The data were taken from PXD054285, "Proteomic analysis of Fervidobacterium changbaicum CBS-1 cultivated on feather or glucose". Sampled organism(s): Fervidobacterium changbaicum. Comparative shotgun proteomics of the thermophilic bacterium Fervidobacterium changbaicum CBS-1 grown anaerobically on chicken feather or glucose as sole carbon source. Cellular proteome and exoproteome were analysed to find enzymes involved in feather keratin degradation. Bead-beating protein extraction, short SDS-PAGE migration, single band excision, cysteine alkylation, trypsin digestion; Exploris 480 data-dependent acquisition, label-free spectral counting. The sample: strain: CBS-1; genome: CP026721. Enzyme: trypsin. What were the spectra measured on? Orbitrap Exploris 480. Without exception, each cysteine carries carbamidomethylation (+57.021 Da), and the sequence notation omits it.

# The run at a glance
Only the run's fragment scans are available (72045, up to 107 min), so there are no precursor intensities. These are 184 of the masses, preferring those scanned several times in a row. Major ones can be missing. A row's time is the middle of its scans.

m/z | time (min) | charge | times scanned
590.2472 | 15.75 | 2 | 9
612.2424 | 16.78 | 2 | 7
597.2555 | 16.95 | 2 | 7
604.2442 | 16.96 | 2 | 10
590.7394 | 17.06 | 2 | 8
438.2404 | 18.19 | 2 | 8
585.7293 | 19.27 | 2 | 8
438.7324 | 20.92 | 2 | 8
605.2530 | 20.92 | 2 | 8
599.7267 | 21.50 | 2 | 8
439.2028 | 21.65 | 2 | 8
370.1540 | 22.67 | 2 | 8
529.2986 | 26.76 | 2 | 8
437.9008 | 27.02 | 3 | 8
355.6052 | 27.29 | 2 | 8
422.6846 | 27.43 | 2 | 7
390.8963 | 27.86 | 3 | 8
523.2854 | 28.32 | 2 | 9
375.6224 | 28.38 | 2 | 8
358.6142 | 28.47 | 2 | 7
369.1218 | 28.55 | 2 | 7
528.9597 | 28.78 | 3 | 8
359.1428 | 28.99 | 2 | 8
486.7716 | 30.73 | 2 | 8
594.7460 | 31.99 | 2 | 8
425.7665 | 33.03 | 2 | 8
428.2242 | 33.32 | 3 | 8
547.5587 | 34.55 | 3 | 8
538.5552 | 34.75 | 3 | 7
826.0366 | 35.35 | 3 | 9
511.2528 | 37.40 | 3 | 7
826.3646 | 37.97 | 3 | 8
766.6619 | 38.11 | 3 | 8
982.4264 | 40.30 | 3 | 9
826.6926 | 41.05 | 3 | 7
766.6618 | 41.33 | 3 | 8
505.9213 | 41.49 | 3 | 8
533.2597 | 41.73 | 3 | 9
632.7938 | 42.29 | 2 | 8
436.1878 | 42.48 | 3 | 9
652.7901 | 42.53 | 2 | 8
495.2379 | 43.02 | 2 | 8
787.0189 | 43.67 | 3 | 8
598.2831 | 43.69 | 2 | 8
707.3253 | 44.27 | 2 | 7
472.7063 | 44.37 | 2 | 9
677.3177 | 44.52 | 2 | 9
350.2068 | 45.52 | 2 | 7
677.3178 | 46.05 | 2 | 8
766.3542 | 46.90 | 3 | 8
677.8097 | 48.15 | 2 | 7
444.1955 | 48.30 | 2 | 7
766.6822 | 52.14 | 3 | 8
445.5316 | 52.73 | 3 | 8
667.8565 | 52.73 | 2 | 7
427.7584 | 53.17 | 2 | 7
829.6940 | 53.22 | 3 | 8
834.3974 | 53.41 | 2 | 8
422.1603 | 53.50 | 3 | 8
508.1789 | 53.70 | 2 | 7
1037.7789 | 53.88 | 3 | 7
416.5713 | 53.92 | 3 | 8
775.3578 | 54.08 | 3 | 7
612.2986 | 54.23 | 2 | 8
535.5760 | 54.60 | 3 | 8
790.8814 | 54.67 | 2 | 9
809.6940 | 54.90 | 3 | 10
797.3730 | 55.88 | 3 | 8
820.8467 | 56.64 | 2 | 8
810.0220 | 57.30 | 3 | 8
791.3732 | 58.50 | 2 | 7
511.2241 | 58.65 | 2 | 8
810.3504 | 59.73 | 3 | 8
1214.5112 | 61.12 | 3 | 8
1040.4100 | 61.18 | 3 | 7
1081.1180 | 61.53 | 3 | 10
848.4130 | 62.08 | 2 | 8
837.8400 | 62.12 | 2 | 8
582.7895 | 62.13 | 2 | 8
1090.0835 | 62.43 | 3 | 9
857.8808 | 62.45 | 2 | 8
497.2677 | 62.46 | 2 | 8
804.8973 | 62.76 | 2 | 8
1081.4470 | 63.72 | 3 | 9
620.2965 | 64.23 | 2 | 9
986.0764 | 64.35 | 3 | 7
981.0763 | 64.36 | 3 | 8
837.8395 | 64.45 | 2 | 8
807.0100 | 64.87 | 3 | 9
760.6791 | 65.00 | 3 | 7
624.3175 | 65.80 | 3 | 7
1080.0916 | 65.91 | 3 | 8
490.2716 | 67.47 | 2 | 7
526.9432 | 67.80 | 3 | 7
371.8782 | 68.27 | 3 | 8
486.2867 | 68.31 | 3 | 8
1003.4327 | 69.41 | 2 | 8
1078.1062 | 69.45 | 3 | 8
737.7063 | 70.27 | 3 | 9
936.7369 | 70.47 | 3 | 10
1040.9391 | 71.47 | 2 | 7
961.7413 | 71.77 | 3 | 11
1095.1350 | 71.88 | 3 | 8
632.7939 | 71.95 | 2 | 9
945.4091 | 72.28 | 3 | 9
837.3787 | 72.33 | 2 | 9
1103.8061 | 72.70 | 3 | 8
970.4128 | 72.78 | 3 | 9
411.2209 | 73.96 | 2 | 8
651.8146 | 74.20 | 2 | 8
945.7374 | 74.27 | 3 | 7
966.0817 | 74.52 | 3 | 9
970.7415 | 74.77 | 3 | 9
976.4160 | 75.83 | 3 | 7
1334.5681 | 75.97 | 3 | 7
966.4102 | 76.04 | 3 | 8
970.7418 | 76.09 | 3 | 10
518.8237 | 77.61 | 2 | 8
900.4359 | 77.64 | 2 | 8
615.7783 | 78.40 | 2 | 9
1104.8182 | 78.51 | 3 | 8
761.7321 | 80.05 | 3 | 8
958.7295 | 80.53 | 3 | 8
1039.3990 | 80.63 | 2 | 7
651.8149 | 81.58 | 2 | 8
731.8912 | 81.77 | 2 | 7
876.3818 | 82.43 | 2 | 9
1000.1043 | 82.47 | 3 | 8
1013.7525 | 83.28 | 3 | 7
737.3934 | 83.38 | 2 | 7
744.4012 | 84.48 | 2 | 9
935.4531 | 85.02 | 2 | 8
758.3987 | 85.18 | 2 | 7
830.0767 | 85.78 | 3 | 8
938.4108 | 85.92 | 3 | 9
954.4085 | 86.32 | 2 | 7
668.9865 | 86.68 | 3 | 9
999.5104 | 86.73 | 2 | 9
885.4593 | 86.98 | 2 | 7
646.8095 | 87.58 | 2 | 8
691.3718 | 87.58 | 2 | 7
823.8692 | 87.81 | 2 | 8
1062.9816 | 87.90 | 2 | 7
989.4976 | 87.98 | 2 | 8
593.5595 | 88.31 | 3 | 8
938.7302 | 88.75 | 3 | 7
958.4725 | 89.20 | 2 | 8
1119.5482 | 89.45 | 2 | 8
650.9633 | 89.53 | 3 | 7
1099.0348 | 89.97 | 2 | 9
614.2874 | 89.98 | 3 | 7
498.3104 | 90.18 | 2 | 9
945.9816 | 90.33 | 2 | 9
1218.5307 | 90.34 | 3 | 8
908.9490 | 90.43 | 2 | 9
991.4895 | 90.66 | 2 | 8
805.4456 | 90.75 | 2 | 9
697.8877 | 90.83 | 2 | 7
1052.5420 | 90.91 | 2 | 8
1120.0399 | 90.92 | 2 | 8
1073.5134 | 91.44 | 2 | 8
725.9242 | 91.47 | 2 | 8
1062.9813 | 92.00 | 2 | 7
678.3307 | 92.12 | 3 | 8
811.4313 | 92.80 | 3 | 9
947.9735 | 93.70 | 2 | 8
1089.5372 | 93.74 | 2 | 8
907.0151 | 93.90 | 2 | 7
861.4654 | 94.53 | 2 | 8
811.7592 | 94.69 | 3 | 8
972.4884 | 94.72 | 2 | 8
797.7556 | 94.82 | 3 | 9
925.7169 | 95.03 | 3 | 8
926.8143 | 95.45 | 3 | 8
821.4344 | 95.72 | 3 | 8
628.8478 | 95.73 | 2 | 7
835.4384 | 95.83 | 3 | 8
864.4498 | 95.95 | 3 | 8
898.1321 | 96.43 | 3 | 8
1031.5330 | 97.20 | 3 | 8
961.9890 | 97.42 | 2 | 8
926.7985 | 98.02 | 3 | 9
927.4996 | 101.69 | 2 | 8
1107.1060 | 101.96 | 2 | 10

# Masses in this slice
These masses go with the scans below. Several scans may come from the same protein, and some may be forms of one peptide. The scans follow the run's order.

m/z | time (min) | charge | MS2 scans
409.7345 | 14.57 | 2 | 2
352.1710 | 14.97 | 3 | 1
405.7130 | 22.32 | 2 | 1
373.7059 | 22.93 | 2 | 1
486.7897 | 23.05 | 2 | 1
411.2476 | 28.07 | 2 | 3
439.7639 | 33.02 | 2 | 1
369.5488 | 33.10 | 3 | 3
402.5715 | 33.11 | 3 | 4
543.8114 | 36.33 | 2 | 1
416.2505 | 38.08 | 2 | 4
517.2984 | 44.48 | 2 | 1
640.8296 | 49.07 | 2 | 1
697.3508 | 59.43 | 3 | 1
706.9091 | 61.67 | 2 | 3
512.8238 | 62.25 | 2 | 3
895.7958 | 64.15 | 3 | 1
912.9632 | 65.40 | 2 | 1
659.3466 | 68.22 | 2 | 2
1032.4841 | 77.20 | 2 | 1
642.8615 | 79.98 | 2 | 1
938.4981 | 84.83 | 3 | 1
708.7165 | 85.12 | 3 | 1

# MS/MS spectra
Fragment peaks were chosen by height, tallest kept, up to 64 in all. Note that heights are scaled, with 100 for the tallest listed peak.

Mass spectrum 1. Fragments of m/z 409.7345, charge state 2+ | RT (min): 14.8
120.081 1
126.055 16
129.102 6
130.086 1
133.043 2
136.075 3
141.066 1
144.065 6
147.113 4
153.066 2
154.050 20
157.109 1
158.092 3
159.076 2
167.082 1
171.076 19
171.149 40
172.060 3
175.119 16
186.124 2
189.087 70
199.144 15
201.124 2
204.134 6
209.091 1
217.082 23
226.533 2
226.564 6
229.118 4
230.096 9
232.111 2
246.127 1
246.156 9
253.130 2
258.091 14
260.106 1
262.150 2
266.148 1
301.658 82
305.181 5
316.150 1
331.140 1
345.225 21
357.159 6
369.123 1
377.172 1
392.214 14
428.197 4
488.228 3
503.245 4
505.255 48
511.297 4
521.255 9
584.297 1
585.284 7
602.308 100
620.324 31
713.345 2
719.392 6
Candidates, best first:
* VVVESTGK [0.99]
Explained peaks:
- y1-H2O, 129.10
- y1-NH3, 130.09
- int(TG-H2O), 141.07
- y1, 147.11
- int(TG), 159.08
- int(ST-H2O), 171.08
- a2, 171.15
- y2-H2O, 186.12
- int(ST), 189.09
- b2, 199.14
- int(VE-CO), 201.12
- y2, 204.13
- int(ES), 217.08
- int(VE), 229.12
- y6-H2O^2, 301.66
- y3, 305.18
- int(VES), 316.15
- y4, 392.21
- y5-H2O, 503.25
- y5, 521.26
- y6-H2O, 602.31
- y6, 620.32
- y7, 719.39

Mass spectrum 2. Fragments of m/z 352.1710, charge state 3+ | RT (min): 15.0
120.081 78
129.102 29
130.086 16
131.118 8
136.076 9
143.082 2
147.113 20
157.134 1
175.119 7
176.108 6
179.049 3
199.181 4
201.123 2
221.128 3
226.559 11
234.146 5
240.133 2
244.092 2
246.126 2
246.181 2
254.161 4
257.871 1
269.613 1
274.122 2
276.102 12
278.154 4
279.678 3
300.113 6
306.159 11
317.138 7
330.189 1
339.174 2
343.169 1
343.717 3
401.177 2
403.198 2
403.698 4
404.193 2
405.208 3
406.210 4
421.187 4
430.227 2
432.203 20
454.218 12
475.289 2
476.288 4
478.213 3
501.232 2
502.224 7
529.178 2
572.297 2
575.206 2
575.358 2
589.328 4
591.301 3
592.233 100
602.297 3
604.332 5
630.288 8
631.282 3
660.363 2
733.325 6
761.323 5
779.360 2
Candidates, best first:
* FTERDGAMK [0.99]
Explained peaks:
- imm F, 120.08
- y1-H2O, 129.10
- y1-NH3, 130.09
- y1, 147.11
- a2, 221.13
- int(DGA), 244.09
- y2, 278.15
- y6^2, 339.17
- int(ERD), 401.18
- y7^2, 403.70
- y4, 406.21
- y8^2, 454.22
- int(TERD), 502.22
- b5-H2O, 631.28

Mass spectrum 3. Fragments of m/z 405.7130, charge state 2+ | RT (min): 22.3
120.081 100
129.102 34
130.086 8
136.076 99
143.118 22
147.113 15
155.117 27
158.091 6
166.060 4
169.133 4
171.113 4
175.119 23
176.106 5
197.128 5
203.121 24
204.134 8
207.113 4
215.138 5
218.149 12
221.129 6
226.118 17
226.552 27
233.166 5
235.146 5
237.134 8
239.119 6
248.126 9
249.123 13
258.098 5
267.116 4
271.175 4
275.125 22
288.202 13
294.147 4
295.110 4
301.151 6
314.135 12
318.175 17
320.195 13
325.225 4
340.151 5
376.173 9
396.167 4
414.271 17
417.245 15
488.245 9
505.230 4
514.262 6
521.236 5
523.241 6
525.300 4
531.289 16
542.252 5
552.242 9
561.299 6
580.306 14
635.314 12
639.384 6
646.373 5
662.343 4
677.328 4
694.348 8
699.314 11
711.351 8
Candidates, best first:
* VMYVNGK [0.99]
Explained peaks:
- y1-H2O, 129.10
- y1-NH3, 130.09
- imm Y, 136.08
- y1, 147.11
- a2, 203.12
- y2, 204.13
- y3-NH3, 301.15
- y3, 318.18
- b3-H2O, 376.17
- y4, 417.25
- y5, 580.31
- y6, 711.35

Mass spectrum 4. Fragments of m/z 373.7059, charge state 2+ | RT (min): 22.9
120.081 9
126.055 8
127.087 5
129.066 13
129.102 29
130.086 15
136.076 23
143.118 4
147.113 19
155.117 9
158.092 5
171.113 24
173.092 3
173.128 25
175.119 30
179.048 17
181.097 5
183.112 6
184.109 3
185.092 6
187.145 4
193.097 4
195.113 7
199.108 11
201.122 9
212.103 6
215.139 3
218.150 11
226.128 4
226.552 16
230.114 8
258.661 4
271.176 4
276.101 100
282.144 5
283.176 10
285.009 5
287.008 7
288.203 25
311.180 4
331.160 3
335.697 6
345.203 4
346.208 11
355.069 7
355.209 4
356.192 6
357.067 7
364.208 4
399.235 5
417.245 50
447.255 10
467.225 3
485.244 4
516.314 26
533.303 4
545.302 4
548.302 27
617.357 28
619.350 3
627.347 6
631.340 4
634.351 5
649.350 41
Candidates, best first:
* PTTTGAAK [0.99]
Explained peaks:
- y1-H2O, 129.10
- y1-NH3, 130.09
- y1, 147.11
- a2, 171.11
- b2-H2O, 181.10
- b2, 199.11
- y2-NH3, 201.12
- int(TGA-H2O), 212.10
- y2, 218.15
- int(TGA), 230.11
- y3-H2O, 271.18
- b3-H2O, 282.14
- int(TTGA), 331.16
- y4, 346.21
- y5, 447.26
- y6, 548.30
- y7-H2O, 631.34
- y7, 649.35

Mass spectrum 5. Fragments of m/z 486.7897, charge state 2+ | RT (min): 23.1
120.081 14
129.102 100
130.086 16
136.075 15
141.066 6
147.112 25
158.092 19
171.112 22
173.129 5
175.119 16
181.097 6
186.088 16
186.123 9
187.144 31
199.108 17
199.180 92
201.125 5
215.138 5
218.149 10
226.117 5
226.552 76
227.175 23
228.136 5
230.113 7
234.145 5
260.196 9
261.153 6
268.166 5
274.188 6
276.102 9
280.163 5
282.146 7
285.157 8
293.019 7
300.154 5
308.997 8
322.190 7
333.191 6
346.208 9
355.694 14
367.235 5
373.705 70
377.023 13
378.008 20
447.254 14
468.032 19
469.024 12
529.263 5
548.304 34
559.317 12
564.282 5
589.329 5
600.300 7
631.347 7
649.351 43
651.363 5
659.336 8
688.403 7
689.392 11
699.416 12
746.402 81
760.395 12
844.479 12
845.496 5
Compared with scan 4, this peptide measures about 226.17 Da heavier. Shared peaks include scan 4's y1, y2, y4, y5, y6 and y7.
Candidates, best first:
* IIPTTTGAAK [0.99]
Explained peaks:
- y1-H2O, 129.10
- y1-NH3, 130.09
- y1, 147.11
- a2, 199.18
- y2-NH3, 201.13
- y2, 218.15
- b2, 227.18
- int(TGA), 230.11
- int(PTT-H2O), 282.15
- int(PTT), 300.15
- y4, 346.21
- y8^2, 373.71
- y5, 447.25
- int(PTTTGA), 529.26
- y6, 548.30
- y7, 649.35
- y8, 746.40

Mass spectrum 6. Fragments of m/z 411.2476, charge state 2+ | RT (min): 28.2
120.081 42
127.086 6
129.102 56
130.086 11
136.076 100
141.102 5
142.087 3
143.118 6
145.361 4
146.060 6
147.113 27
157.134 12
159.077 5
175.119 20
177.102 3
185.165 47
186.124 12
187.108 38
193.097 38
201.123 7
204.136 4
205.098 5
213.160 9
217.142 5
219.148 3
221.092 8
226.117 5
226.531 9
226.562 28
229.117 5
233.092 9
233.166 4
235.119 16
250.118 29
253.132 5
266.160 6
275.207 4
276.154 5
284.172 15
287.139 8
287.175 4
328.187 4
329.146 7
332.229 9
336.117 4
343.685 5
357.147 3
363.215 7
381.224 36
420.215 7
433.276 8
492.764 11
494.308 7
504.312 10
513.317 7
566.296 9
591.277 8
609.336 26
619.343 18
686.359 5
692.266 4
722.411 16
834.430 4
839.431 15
Candidates, best first:
* VLDLPHK [0.99]
Explained peaks:
- y1-H2O, 129.10
- y1-NH3, 130.09
- y1, 147.11
- a2, 185.17
- b2, 213.16
- y2-H2O, 266.16
- y2, 284.17
- b3, 328.19
- y3-H2O, 363.22
- y3, 381.22
- y4, 494.31
- y5, 609.34

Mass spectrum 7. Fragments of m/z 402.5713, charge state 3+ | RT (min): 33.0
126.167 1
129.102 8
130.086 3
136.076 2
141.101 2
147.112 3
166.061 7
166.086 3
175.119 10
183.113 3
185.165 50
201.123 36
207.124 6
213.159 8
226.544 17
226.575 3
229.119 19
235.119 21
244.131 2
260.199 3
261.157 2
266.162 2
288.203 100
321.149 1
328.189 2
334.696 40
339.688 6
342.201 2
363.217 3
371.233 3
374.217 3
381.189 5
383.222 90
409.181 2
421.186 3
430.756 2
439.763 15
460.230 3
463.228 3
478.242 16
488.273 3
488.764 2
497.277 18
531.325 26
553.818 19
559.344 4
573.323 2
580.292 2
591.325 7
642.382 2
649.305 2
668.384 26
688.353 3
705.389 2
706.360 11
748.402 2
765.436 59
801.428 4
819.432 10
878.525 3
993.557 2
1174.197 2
Relative to scan 6, this peptide measures about 384.21 Da heavier. Shared peaks include that scan's b2 and b3. Moved by the same mass: that scan's y1 to 531.33 (y4 here), y2 to 668.38 (y5 here), y3 to 765.44 (y6 here), y4 to 878.53 (y7 here), y5 to 993.56 (y8 here).
Candidates, best first:
* VLDLPHKDLR [0.99]
Explained peaks:
- y1, 175.12
- a2, 185.17
- int(LD-CO), 201.12
- int(PH-CO), 207.12
- b2, 213.16
- int(LD), 229.12
- int(PH), 235.12
- int(KD), 244.13
- y4^2, 266.16
- y2, 288.20
- b3, 328.19
- y5^2, 334.70
- int(LDL), 342.20
- int(PHK), 363.22
- y6-H2O^2, 374.22
- int(HKD), 381.19
- y6^2, 383.22
- y7-H2O^2, 430.76
- y7^2, 439.76
- int(DLPH), 463.23
- int(PHKD), 478.24
- y8-H2O^2, 488.27
- y8-NH3^2, 488.76
- y8^2, 497.28
- y4, 531.33
- y9^2, 553.82
- int(PHKDL), 591.33
- y5, 668.38
- y6-NH3, 748.40
- y6, 765.44
- y7, 878.53
- y8, 993.56

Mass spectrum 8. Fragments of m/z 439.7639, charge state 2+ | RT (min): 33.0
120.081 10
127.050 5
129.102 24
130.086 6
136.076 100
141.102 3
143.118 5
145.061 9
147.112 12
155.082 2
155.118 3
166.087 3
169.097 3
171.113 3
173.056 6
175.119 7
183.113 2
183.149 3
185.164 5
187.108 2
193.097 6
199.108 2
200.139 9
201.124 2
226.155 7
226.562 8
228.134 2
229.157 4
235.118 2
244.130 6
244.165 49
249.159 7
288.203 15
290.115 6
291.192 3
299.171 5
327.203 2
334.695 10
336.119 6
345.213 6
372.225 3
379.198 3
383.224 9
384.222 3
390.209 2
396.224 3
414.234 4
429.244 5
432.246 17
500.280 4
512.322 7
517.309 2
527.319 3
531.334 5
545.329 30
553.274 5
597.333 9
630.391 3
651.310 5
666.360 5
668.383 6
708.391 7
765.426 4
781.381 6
Compared with scan 7, the neutral mass is about 327.18 Da lighter. Recurring here: that scan's y1, y2, y4, y5, y5^2, y6 and y6^2.
Candidates, best first:
* LPHKDLR [0.60]
Explained peaks:
- y1, 175.12
- a2, 183.15
- y2, 288.20
- y5^2, 334.70
- y6^2, 383.22
- y4, 531.33
- y5, 668.38
- y6, 765.43

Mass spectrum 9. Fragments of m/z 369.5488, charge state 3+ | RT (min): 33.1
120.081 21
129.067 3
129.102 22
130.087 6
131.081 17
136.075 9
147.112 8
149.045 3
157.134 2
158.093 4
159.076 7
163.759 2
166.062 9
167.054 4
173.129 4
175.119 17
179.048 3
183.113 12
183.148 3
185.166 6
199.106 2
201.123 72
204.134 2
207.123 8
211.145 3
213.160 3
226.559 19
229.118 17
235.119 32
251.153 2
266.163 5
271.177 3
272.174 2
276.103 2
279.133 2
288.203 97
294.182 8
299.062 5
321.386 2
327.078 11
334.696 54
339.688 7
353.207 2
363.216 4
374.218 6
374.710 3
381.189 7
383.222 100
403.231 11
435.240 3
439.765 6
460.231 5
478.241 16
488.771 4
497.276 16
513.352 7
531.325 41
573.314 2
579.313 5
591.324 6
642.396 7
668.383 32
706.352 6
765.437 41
Relative to scan 7, the neutral mass is about 99.07 Da lighter. The peaks in common include scan 7's y4, y4^2, y5, y5^2, y6, y6^2, y7^2 and y8^2. Moved by the same mass: that scan's b3 to 229.12 (b2 here).
Candidates, best first:
* LDLPHKDLR [0.99]
Explained peaks:
- y1-NH3, 158.09
- y1, 175.12
- int(LP-CO), 183.15
- a2, 201.12
- int(PH-CO), 207.12
- int(LP), 211.15
- b2, 229.12
- int(PH), 235.12
- y4^2, 266.16
- y2-NH3, 271.18
- y2, 288.20
- y5^2, 334.70
- int(PHK), 363.22
- y6-H2O^2, 374.22
- y6-NH3^2, 374.71
- int(HKD), 381.19
- y6^2, 383.22
- y3, 403.23
- y7^2, 439.77
- int(PHKD), 478.24
- y8^2, 497.28
- y4, 531.33
- int(PHKDL), 591.32
- y5, 668.38
- y6, 765.44

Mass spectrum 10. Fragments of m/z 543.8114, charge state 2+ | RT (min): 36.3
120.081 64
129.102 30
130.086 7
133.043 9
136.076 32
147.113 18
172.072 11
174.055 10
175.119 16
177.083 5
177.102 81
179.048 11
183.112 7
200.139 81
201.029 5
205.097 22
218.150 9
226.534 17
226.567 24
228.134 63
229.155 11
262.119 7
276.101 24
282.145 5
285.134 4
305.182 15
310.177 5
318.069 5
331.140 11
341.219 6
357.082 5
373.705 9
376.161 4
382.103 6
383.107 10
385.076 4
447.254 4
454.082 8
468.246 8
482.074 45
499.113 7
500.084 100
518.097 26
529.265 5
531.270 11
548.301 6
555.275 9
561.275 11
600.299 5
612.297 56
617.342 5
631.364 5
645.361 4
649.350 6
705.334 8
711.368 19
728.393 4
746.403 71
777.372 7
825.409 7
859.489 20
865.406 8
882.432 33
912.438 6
Against scan 5, this peptide measures about 114.04 Da heavier. Shared peaks include that scan's y1, y2, y5, y6, y7, y8 and y8^2. Moved by the same mass: scan 5's b2 to 341.22 (b3 here).
Candidates, best first:
* NIIPTTTGAAK [0.99]
Explained peaks:
- y1-H2O, 129.10
- y1-NH3, 130.09
- y1, 147.11
- a2, 200.14
- y2, 218.15
- b2, 228.13
- b3, 341.22
- y8^2, 373.71
- y5, 447.25
- int(PTTTGA), 529.27
- y6, 548.30
- y7, 649.35
- y8-H2O, 728.39
- y8, 746.40
- y9, 859.49

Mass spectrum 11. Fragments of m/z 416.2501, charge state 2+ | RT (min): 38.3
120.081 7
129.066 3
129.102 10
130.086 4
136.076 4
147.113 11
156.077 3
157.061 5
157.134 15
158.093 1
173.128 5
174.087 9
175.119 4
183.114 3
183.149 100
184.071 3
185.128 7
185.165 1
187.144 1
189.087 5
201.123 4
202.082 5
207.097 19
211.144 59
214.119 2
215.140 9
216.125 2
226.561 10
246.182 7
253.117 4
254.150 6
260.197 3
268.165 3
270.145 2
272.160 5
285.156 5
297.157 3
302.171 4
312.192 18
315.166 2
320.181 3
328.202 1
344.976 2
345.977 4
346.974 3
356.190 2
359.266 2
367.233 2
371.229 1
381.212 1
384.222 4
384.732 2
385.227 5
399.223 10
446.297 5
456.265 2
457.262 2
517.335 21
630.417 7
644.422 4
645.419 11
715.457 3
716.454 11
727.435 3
Candidates, best first:
* NSIASIVK [0.99]
Explained peaks:
- y1-H2O, 129.10
- y1-NH3, 130.09
- y1, 147.11
- a2, 174.09
- b2-H2O, 184.07
- b2, 202.08
- y4-NH3^2, 215.14
- y2, 246.18
- b3-H2O, 297.16
- b3, 315.17
- y3, 359.27
- y4, 446.30
- y5, 517.34
- y6, 630.42

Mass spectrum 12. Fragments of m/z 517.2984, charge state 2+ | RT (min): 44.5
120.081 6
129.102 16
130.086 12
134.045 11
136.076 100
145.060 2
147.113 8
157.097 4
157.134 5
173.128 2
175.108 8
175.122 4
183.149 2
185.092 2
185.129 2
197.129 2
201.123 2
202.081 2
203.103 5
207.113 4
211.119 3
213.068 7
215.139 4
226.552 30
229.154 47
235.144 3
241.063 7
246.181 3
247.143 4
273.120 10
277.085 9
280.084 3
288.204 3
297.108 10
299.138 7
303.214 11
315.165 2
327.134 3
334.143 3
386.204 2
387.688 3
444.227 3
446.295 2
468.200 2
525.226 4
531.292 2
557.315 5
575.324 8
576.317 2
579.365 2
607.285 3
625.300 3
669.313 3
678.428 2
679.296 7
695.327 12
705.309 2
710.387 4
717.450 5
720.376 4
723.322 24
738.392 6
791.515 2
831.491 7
Compared with scan 11, the neutral mass is about 202.10 Da heavier. Shared peaks include scan 11's y1, y2 and y4.
Candidates, best first:
* TTNSIASIVK [0.99]
Explained peaks:
- y1-H2O, 129.10
- y1-NH3, 130.09
- y1, 147.11
- a2, 175.11
- b2-H2O, 185.09
- b2, 203.10
- y2-NH3, 229.15
- y2, 246.18
- b3-H2O, 299.14
- int(NSI), 315.17
- int(NSIA), 386.20
- y4, 446.30
- y7, 717.45
- y8, 831.49

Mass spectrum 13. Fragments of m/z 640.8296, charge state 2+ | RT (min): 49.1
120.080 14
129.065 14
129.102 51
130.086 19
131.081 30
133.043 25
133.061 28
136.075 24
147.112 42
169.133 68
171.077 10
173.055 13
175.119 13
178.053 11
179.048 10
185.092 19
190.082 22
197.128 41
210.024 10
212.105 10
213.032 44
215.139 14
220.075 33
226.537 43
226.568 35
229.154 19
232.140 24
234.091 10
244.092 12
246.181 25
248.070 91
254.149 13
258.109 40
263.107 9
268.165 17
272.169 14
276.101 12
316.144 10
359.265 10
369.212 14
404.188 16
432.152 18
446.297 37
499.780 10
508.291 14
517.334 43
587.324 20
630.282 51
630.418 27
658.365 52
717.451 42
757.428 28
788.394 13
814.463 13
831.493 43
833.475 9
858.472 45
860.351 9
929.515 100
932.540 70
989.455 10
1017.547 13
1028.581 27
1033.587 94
Against scan 12, this peptide measures about 247.06 Da heavier. The peaks in common include scan 12's y1, y2, y4, y7 and y8.
Candidates, best first:
* SCTTNSIASIVK [0.99]
Explained peaks:
- y1-H2O, 129.10
- y1-NH3, 130.09
- imm C(cam), 133.04
- y1, 147.11
- a2, 220.08
- y2-NH3, 229.15
- y2, 246.18
- b2, 248.07
- y3, 359.27
- b4-H2O, 432.15
- y4, 446.30
- y10-H2O^2, 508.29
- y5, 517.33
- y6, 630.42
- y7, 717.45
- y8-NH3, 814.46
- y8, 831.49
- y9, 932.54
- y10, 1033.59

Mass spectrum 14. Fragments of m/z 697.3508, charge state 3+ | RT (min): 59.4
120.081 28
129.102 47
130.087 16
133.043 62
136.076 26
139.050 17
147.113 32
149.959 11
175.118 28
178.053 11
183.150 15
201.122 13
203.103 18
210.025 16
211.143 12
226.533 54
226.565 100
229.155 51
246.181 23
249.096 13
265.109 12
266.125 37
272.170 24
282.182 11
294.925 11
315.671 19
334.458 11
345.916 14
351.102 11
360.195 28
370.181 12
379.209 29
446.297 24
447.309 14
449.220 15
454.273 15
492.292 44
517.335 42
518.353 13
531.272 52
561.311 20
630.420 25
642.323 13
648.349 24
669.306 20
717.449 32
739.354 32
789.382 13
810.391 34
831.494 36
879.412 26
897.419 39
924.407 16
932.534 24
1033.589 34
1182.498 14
Compared with scan 13, the neutral mass is about 809.39 Da heavier. Shared peaks include scan 13's y2, y4, y5, y6, y7, y8, y9 and y10.
Candidates, best first:
* HQIISCASCTTNSIASIVK [0.99]
Explained peaks:
- y1-H2O, 129.10
- y1-NH3, 130.09
- imm C(cam), 133.04
- y1, 147.11
- int(IS), 201.12
- int(TT), 203.10
- y2-NH3, 229.16
- y2, 246.18
- b2-NH3, 249.10
- b2, 266.13
- b6^2, 370.18
- b3, 379.21
- y4, 446.30
- b8^2, 449.22
- b4, 492.29
- y5, 517.34
- b5-H2O, 561.31
- y6, 630.42
- y7, 717.45
- b6, 739.35
- b7, 810.39
- y8, 831.49
- b8-H2O, 879.41
- b8, 897.42
- y9, 932.53
- y10, 1033.59

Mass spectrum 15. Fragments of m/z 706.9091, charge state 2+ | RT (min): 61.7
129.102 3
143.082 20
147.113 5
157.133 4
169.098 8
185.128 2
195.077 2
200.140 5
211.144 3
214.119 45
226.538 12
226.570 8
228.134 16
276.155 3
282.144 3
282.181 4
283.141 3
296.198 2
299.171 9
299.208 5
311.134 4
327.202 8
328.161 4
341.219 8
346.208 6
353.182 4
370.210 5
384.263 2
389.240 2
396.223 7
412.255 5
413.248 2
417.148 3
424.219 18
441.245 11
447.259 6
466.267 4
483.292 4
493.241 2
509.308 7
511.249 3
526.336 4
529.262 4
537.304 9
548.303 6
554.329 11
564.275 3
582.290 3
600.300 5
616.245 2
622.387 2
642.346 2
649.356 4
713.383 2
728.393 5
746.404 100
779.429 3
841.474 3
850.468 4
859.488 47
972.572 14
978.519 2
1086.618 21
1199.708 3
Compared with scan 10, the neutral mass is about 326.20 Da heavier. Recurring here: scan 10's y1, y5, y6, y7, y8 and y9. Shifted by that mass: scan 10's b2 to 554.33 (b6 here).
Candidates, best first:
* AAALNIIPTTTGAAK [0.99]
Explained peaks:
- y1-H2O, 129.10
- b2, 143.08
- y1, 147.11
- int(AL-CO), 157.13
- int(AL), 185.13
- y2-H2O, 200.14
- int(IP), 211.14
- b3, 214.12
- int(LN), 228.13
- int(ALN), 299.17
- a4, 299.21
- b4, 327.20
- int(LNI), 341.22
- y4, 346.21
- int(AALN), 370.21
- int(ALNI), 412.26
- a5, 413.25
- b5-NH3, 424.22
- b5, 441.25
- y5, 447.26
- a6, 526.34
- int(PTTTGA), 529.26
- b6-NH3, 537.30
- y6, 548.30
- b6, 554.33
- y7, 649.36
- y8-H2O, 728.39
- y8, 746.40
- y9-H2O, 841.47
- y9, 859.49
- y10, 972.57
- y11, 1086.62
- y12, 1199.71
Another precursor seems to contribute: EGTM[Oxidation]QAYNILEK (2+), giving y2 276.16, y3 389.24, y6 779.43, y7 850.47, y8 978.52

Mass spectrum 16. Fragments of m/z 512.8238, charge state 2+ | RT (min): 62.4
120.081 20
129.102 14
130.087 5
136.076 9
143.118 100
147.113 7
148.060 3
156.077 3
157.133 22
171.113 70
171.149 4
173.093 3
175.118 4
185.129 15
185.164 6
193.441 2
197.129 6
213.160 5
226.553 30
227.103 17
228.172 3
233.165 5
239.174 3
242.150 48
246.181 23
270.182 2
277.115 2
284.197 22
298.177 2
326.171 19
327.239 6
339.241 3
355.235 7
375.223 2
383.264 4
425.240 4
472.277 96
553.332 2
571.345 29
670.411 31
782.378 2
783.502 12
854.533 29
Candidates, best first:
* AVALVVPEVK [0.99]
Explained peaks:
- y1-H2O, 129.10
- y1-NH3, 130.09
- a2, 143.12
- y1, 147.11
- int(AL-CO), 157.13
- b2, 171.11
- int(AL), 185.13
- int(LV-CO), 185.16
- int(VP), 197.13
- int(LV), 213.16
- int(PE), 227.10
- y2-H2O, 228.17
- b3, 242.15
- y2, 246.18
- int(VAL), 284.20
- int(VPE), 326.17
- a4, 327.24
- b4, 355.24
- y3, 375.22
- int(VALV), 383.26
- int(VVPE), 425.24
- y4, 472.28
- y5-H2O, 553.33
- y5, 571.35
- y6, 670.41
- y7, 783.50
- y8, 854.53

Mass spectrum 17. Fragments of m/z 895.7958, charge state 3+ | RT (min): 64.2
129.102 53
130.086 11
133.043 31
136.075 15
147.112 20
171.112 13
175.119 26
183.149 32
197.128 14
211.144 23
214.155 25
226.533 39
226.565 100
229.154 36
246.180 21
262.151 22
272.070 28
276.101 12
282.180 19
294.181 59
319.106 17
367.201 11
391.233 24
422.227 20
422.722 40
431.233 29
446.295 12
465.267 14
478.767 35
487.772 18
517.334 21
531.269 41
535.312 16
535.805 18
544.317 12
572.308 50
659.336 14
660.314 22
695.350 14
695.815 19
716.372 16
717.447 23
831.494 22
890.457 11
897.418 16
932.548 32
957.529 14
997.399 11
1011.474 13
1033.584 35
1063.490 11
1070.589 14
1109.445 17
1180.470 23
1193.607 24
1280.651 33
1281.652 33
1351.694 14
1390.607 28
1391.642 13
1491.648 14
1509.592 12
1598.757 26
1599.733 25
Relative to scan 14, this peptide measures about 595.33 Da heavier. Recurring here: that scan's y1, y2, y4, y5, y7, y8, y9 and y10.
Candidates, best first:
* QLKPEHQIISCASCTTNSIASIVK [0.99]
Explained peaks:
- y1-H2O, 129.10
- y1-NH3, 130.09
- imm C(cam), 133.04
- y1, 147.11
- a2, 214.16
- y2-NH3, 229.15
- y2, 246.18
- int(SCA), 319.11
- b6^2, 367.20
- b7-H2O^2, 422.23
- b7-NH3^2, 422.72
- b7^2, 431.23
- y4, 446.30
- b8-H2O^2, 478.77
- b8^2, 487.77
- y5, 517.33
- b9-H2O^2, 535.31
- b9-NH3^2, 535.81
- b9^2, 544.32
- b11-NH3^2, 659.34
- b6-NH3, 716.37
- y7, 717.45
- y8, 831.49
- y9, 932.55
- b8-NH3, 957.53
- y10, 1033.58
- b9-NH3, 1070.59
- y11, 1193.61
- y12, 1280.65
- y12 M+1, 1281.65
- y13, 1351.69
- y15, 1598.76

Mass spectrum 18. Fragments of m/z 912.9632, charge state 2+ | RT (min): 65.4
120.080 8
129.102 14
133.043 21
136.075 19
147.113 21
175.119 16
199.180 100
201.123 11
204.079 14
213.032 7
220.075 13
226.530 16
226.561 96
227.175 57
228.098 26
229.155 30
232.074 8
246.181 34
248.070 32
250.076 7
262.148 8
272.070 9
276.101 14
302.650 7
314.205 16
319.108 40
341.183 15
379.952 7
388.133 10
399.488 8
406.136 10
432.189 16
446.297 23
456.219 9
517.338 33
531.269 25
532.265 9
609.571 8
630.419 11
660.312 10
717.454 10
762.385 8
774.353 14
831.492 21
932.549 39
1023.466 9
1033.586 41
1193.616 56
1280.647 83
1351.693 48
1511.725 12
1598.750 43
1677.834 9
Against scan 14, the neutral mass is about 265.12 Da lighter. Recurring here: scan 14's y2, y4, y5, y6, y7, y8, y9 and y10. Moved by the same mass: that scan's b4 to 227.18 (b2 here).
Candidates, best first:
* IISCASCTTNSIASIVK [0.99]
Explained peaks:
- y1-H2O, 129.10
- imm C(cam), 133.04
- y1, 147.11
- a2, 199.18
- int(IS), 201.12
- int(CA-CO), 204.08
- int(SC-CO), 220.08
- b2, 227.18
- y2-NH3, 229.16
- int(CA), 232.07
- y2, 246.18
- int(SC), 248.07
- b3, 314.21
- int(SCA), 319.11
- int(SCAS), 406.14
- int(ISCA), 432.19
- y4, 446.30
- y5, 517.34
- y6, 630.42
- y7, 717.45
- y8, 831.49
- y9, 932.55
- y10, 1033.59
- y11, 1193.62
- y12, 1280.65
- y13, 1351.69
- y14, 1511.73
- y15, 1598.75

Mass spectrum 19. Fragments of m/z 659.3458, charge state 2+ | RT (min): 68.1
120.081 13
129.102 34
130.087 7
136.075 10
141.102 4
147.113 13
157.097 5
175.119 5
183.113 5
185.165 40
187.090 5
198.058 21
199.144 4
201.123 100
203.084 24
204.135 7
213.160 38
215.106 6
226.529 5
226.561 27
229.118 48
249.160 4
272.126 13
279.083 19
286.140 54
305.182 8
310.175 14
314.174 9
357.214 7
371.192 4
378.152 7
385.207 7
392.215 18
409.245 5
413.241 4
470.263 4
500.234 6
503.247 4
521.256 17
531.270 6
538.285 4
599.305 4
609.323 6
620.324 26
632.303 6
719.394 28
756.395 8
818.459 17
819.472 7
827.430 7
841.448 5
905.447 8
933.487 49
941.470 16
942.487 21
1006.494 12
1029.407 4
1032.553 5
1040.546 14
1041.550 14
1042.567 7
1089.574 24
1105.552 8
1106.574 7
Against scan 1, this peptide measures about 499.22 Da heavier. Recurring here: that scan's y1, y2, y3, y4, y5, y6 and y7.
Candidates, best first:
* DLGVDVVVESTGK [0.99]
Explained peaks:
- y1-H2O, 129.10
- y1-NH3, 130.09
- y1, 147.11
- int(GV), 157.10
- int(VV), 199.14
- a2, 201.12
- y2, 204.14
- b2, 229.12
- int(GVD), 272.13
- b3, 286.14
- y3, 305.18
- a4, 357.21
- int(GVDV), 371.19
- b4, 385.21
- y4, 392.22
- int(VDVV), 413.24
- b5, 500.23
- y5-H2O, 503.25
- y5, 521.26
- b6, 599.31
- y6, 620.32
- y7, 719.39
- y8, 818.46
- y9, 933.49
- y10, 1032.55
- y11, 1089.57
Another precursor seems to contribute: M[Oxidation]MVNAFAEVYK (2+), giving b2 279.08, y2 310.18, b3 378.15, y3 409.25, y4 538.29, y5 609.32, y6 756.40, y7 827.43, y8 941.47, y9 1040.55

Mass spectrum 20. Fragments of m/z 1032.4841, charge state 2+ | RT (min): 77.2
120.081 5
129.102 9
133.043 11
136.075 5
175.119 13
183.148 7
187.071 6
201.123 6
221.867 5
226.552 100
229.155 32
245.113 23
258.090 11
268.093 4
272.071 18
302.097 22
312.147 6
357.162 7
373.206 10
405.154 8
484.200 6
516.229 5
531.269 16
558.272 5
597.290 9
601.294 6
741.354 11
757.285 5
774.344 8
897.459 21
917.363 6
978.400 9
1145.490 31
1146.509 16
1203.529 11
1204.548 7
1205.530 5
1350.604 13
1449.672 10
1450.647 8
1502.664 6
Candidates, best first:
* GEDITVVFGCNEEQLKPE [0.99]
Explained peaks:
- imm F, 120.08
- imm C(cam), 133.04
- b2, 187.07
- y2, 245.11
- b3, 302.10
- y3, 373.21
- b5, 516.23
- b6-H2O, 597.29
- y9, 1146.51
- y10, 1203.53
- y11, 1350.60
- y12, 1449.67

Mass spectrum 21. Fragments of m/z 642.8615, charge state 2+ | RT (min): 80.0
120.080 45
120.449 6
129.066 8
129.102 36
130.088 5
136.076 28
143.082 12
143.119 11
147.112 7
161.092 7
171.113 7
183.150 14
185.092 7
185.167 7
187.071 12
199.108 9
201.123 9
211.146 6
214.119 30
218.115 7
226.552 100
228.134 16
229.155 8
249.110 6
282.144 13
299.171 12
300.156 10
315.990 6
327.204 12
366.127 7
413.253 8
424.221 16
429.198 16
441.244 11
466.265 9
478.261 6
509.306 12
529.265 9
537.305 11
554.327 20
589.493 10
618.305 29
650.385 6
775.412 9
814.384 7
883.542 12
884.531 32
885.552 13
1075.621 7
Against scan 15, this peptide measures about 128.10 Da lighter. Recurring here: scan 15's b2, b3, b4, b5 and b6. Moved by the same mass: that scan's y4 to 218.12 (y3 here), y8 to 618.31 (y7 here).
Candidates, best first:
* AAALNIIPTTTGAA [0.99]
Explained peaks:
- b2, 143.08
- y2, 161.09
- b3, 214.12
- y3, 218.12
- int(PTT-H2O), 282.14
- int(ALN), 299.17
- int(PTT), 300.16
- b4, 327.20
- a5, 413.25
- b5-NH3, 424.22
- b5, 441.24
- int(PTTTGA), 529.27
- b6-NH3, 537.31
- b6, 554.33
- y7, 618.31
- b7-NH3, 650.39

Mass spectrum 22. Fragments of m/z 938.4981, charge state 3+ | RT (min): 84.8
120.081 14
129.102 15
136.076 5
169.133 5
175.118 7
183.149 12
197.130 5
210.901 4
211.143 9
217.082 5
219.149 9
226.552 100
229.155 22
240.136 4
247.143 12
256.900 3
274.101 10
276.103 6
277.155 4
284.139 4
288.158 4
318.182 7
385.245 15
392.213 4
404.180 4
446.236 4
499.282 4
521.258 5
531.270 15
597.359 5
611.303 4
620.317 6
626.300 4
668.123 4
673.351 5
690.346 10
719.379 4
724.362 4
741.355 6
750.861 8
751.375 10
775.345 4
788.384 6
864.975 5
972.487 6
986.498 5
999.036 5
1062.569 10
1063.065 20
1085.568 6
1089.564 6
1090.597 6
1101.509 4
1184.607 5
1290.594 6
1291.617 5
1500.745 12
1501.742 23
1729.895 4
Compared with scan 19, this peptide measures about 1495.80 Da heavier. The peaks in common include scan 19's y4, y5, y6, y7 and y11.
Candidates, best first:
* VFAEKDPANLPWKDLGVDVVVESTGK [0.90]
Explained peaks:
- imm F, 120.08
- y1-H2O, 129.10
- a2, 219.15
- b2, 247.14
- b5^2, 288.16
- b3, 318.18
- y4, 392.21
- y5, 521.26
- y6, 620.32
- b6, 690.35
- y7, 719.38
- y16^2, 864.98
- b9, 972.49
- y20^2, 1062.57
- y20^2 M+1, 1063.07
- b10, 1085.57
- y11, 1089.56

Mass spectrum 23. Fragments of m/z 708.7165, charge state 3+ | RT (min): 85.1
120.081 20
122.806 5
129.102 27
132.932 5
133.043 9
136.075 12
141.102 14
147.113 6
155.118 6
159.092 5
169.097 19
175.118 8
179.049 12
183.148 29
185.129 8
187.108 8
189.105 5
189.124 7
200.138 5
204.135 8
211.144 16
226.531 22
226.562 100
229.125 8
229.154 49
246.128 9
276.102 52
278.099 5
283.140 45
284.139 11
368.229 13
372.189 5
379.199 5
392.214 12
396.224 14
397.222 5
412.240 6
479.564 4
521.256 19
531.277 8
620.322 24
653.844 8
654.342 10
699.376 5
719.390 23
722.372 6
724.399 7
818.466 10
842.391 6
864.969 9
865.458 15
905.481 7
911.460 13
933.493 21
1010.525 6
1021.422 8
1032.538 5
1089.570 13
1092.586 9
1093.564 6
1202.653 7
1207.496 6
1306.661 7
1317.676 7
Compared with scan 22, the neutral mass is about 689.34 Da lighter. Shared peaks include scan 22's y4, y5, y6, y7, y11 and y16^2. Shifted by that mass: that scan's b9 to 283.14 (b3 here), b10 to 396.22 (b4 here).
Candidates, best first:
* PANLPWKDLGVDVVVESTGK [0.99]
Explained peaks:
- y1-H2O, 129.10
- a2, 141.10
- y1, 147.11
- imm W, 159.09
- b2, 169.10
- y2-NH3, 187.11
- y2, 204.14
- b3, 283.14
- a4, 368.23
- b4-NH3, 379.20
- y4, 392.21
- b4, 396.22
- int(LPW), 397.22
- y5, 521.26
- y6, 620.32
- b12^2, 653.84
- b12^2 M+1, 654.34
- y7, 719.39
- y8, 818.47
- y16^2, 864.97
- y9, 933.49
- y10, 1032.54
- y11, 1089.57
- b10, 1092.59
- y12, 1202.65
- b12, 1306.66
- y13, 1317.68

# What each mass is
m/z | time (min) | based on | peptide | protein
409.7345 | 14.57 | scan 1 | VVVESTGK | gap
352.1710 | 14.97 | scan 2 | FTERDGAMK | gap
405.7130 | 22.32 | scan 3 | VMYVNGK | gap
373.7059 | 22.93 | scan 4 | PTTTGAAK | gap
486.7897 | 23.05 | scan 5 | IIPTTTGAAK | gap
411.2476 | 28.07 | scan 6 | VLDLPHK | gap
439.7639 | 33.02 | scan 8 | LPHKDLR (uncertain) | gap, if the peptide is right
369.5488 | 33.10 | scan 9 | LDLPHKDLR | gap
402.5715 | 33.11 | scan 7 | VLDLPHKDLR | gap
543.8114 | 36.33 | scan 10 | NIIPTTTGAAK | gap
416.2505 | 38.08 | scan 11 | NSIASIVK | gap
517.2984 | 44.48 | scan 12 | TTNSIASIVK | gap
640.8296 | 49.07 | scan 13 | SCTTNSIASIVK | gap
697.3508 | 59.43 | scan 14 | HQIISCASCTTNSIASIVK | gap
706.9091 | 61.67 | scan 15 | AAALNIIPTTTGAAK | gap
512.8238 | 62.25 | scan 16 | AVALVVPEVK | gap
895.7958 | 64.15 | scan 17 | QLKPEHQIISCASCTTNSIASIVK | gap
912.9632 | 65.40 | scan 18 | IISCASCTTNSIASIVK | gap
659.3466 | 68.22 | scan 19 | DLGVDVVVESTGK | gap
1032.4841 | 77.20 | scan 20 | GEDITVVFGCNEEQLKPE | gap
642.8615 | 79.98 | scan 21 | AAALNIIPTTTGAA | gap
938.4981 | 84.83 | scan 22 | VFAEKDPANLPWKDLGVDVVVESTGK | gap
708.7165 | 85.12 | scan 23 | PANLPWKDLGVDVVVESTGK | gap

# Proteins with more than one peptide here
- Scans 1, 2, 3, 4, 5, 6, 7, 9, 10, 11, 12, 13, 14, 15, 16, 17, 18, 19, 20, 21, 22 and 23: 22 peptides of Glyceraldehyde-3-phosphate dehydrogenase (gap, A0ABX5QUE6). These scans cover residues 63-69, 73-107, 124-160, 185-194 and 198-222 of its 332 residues. Scan 8 may belong here too.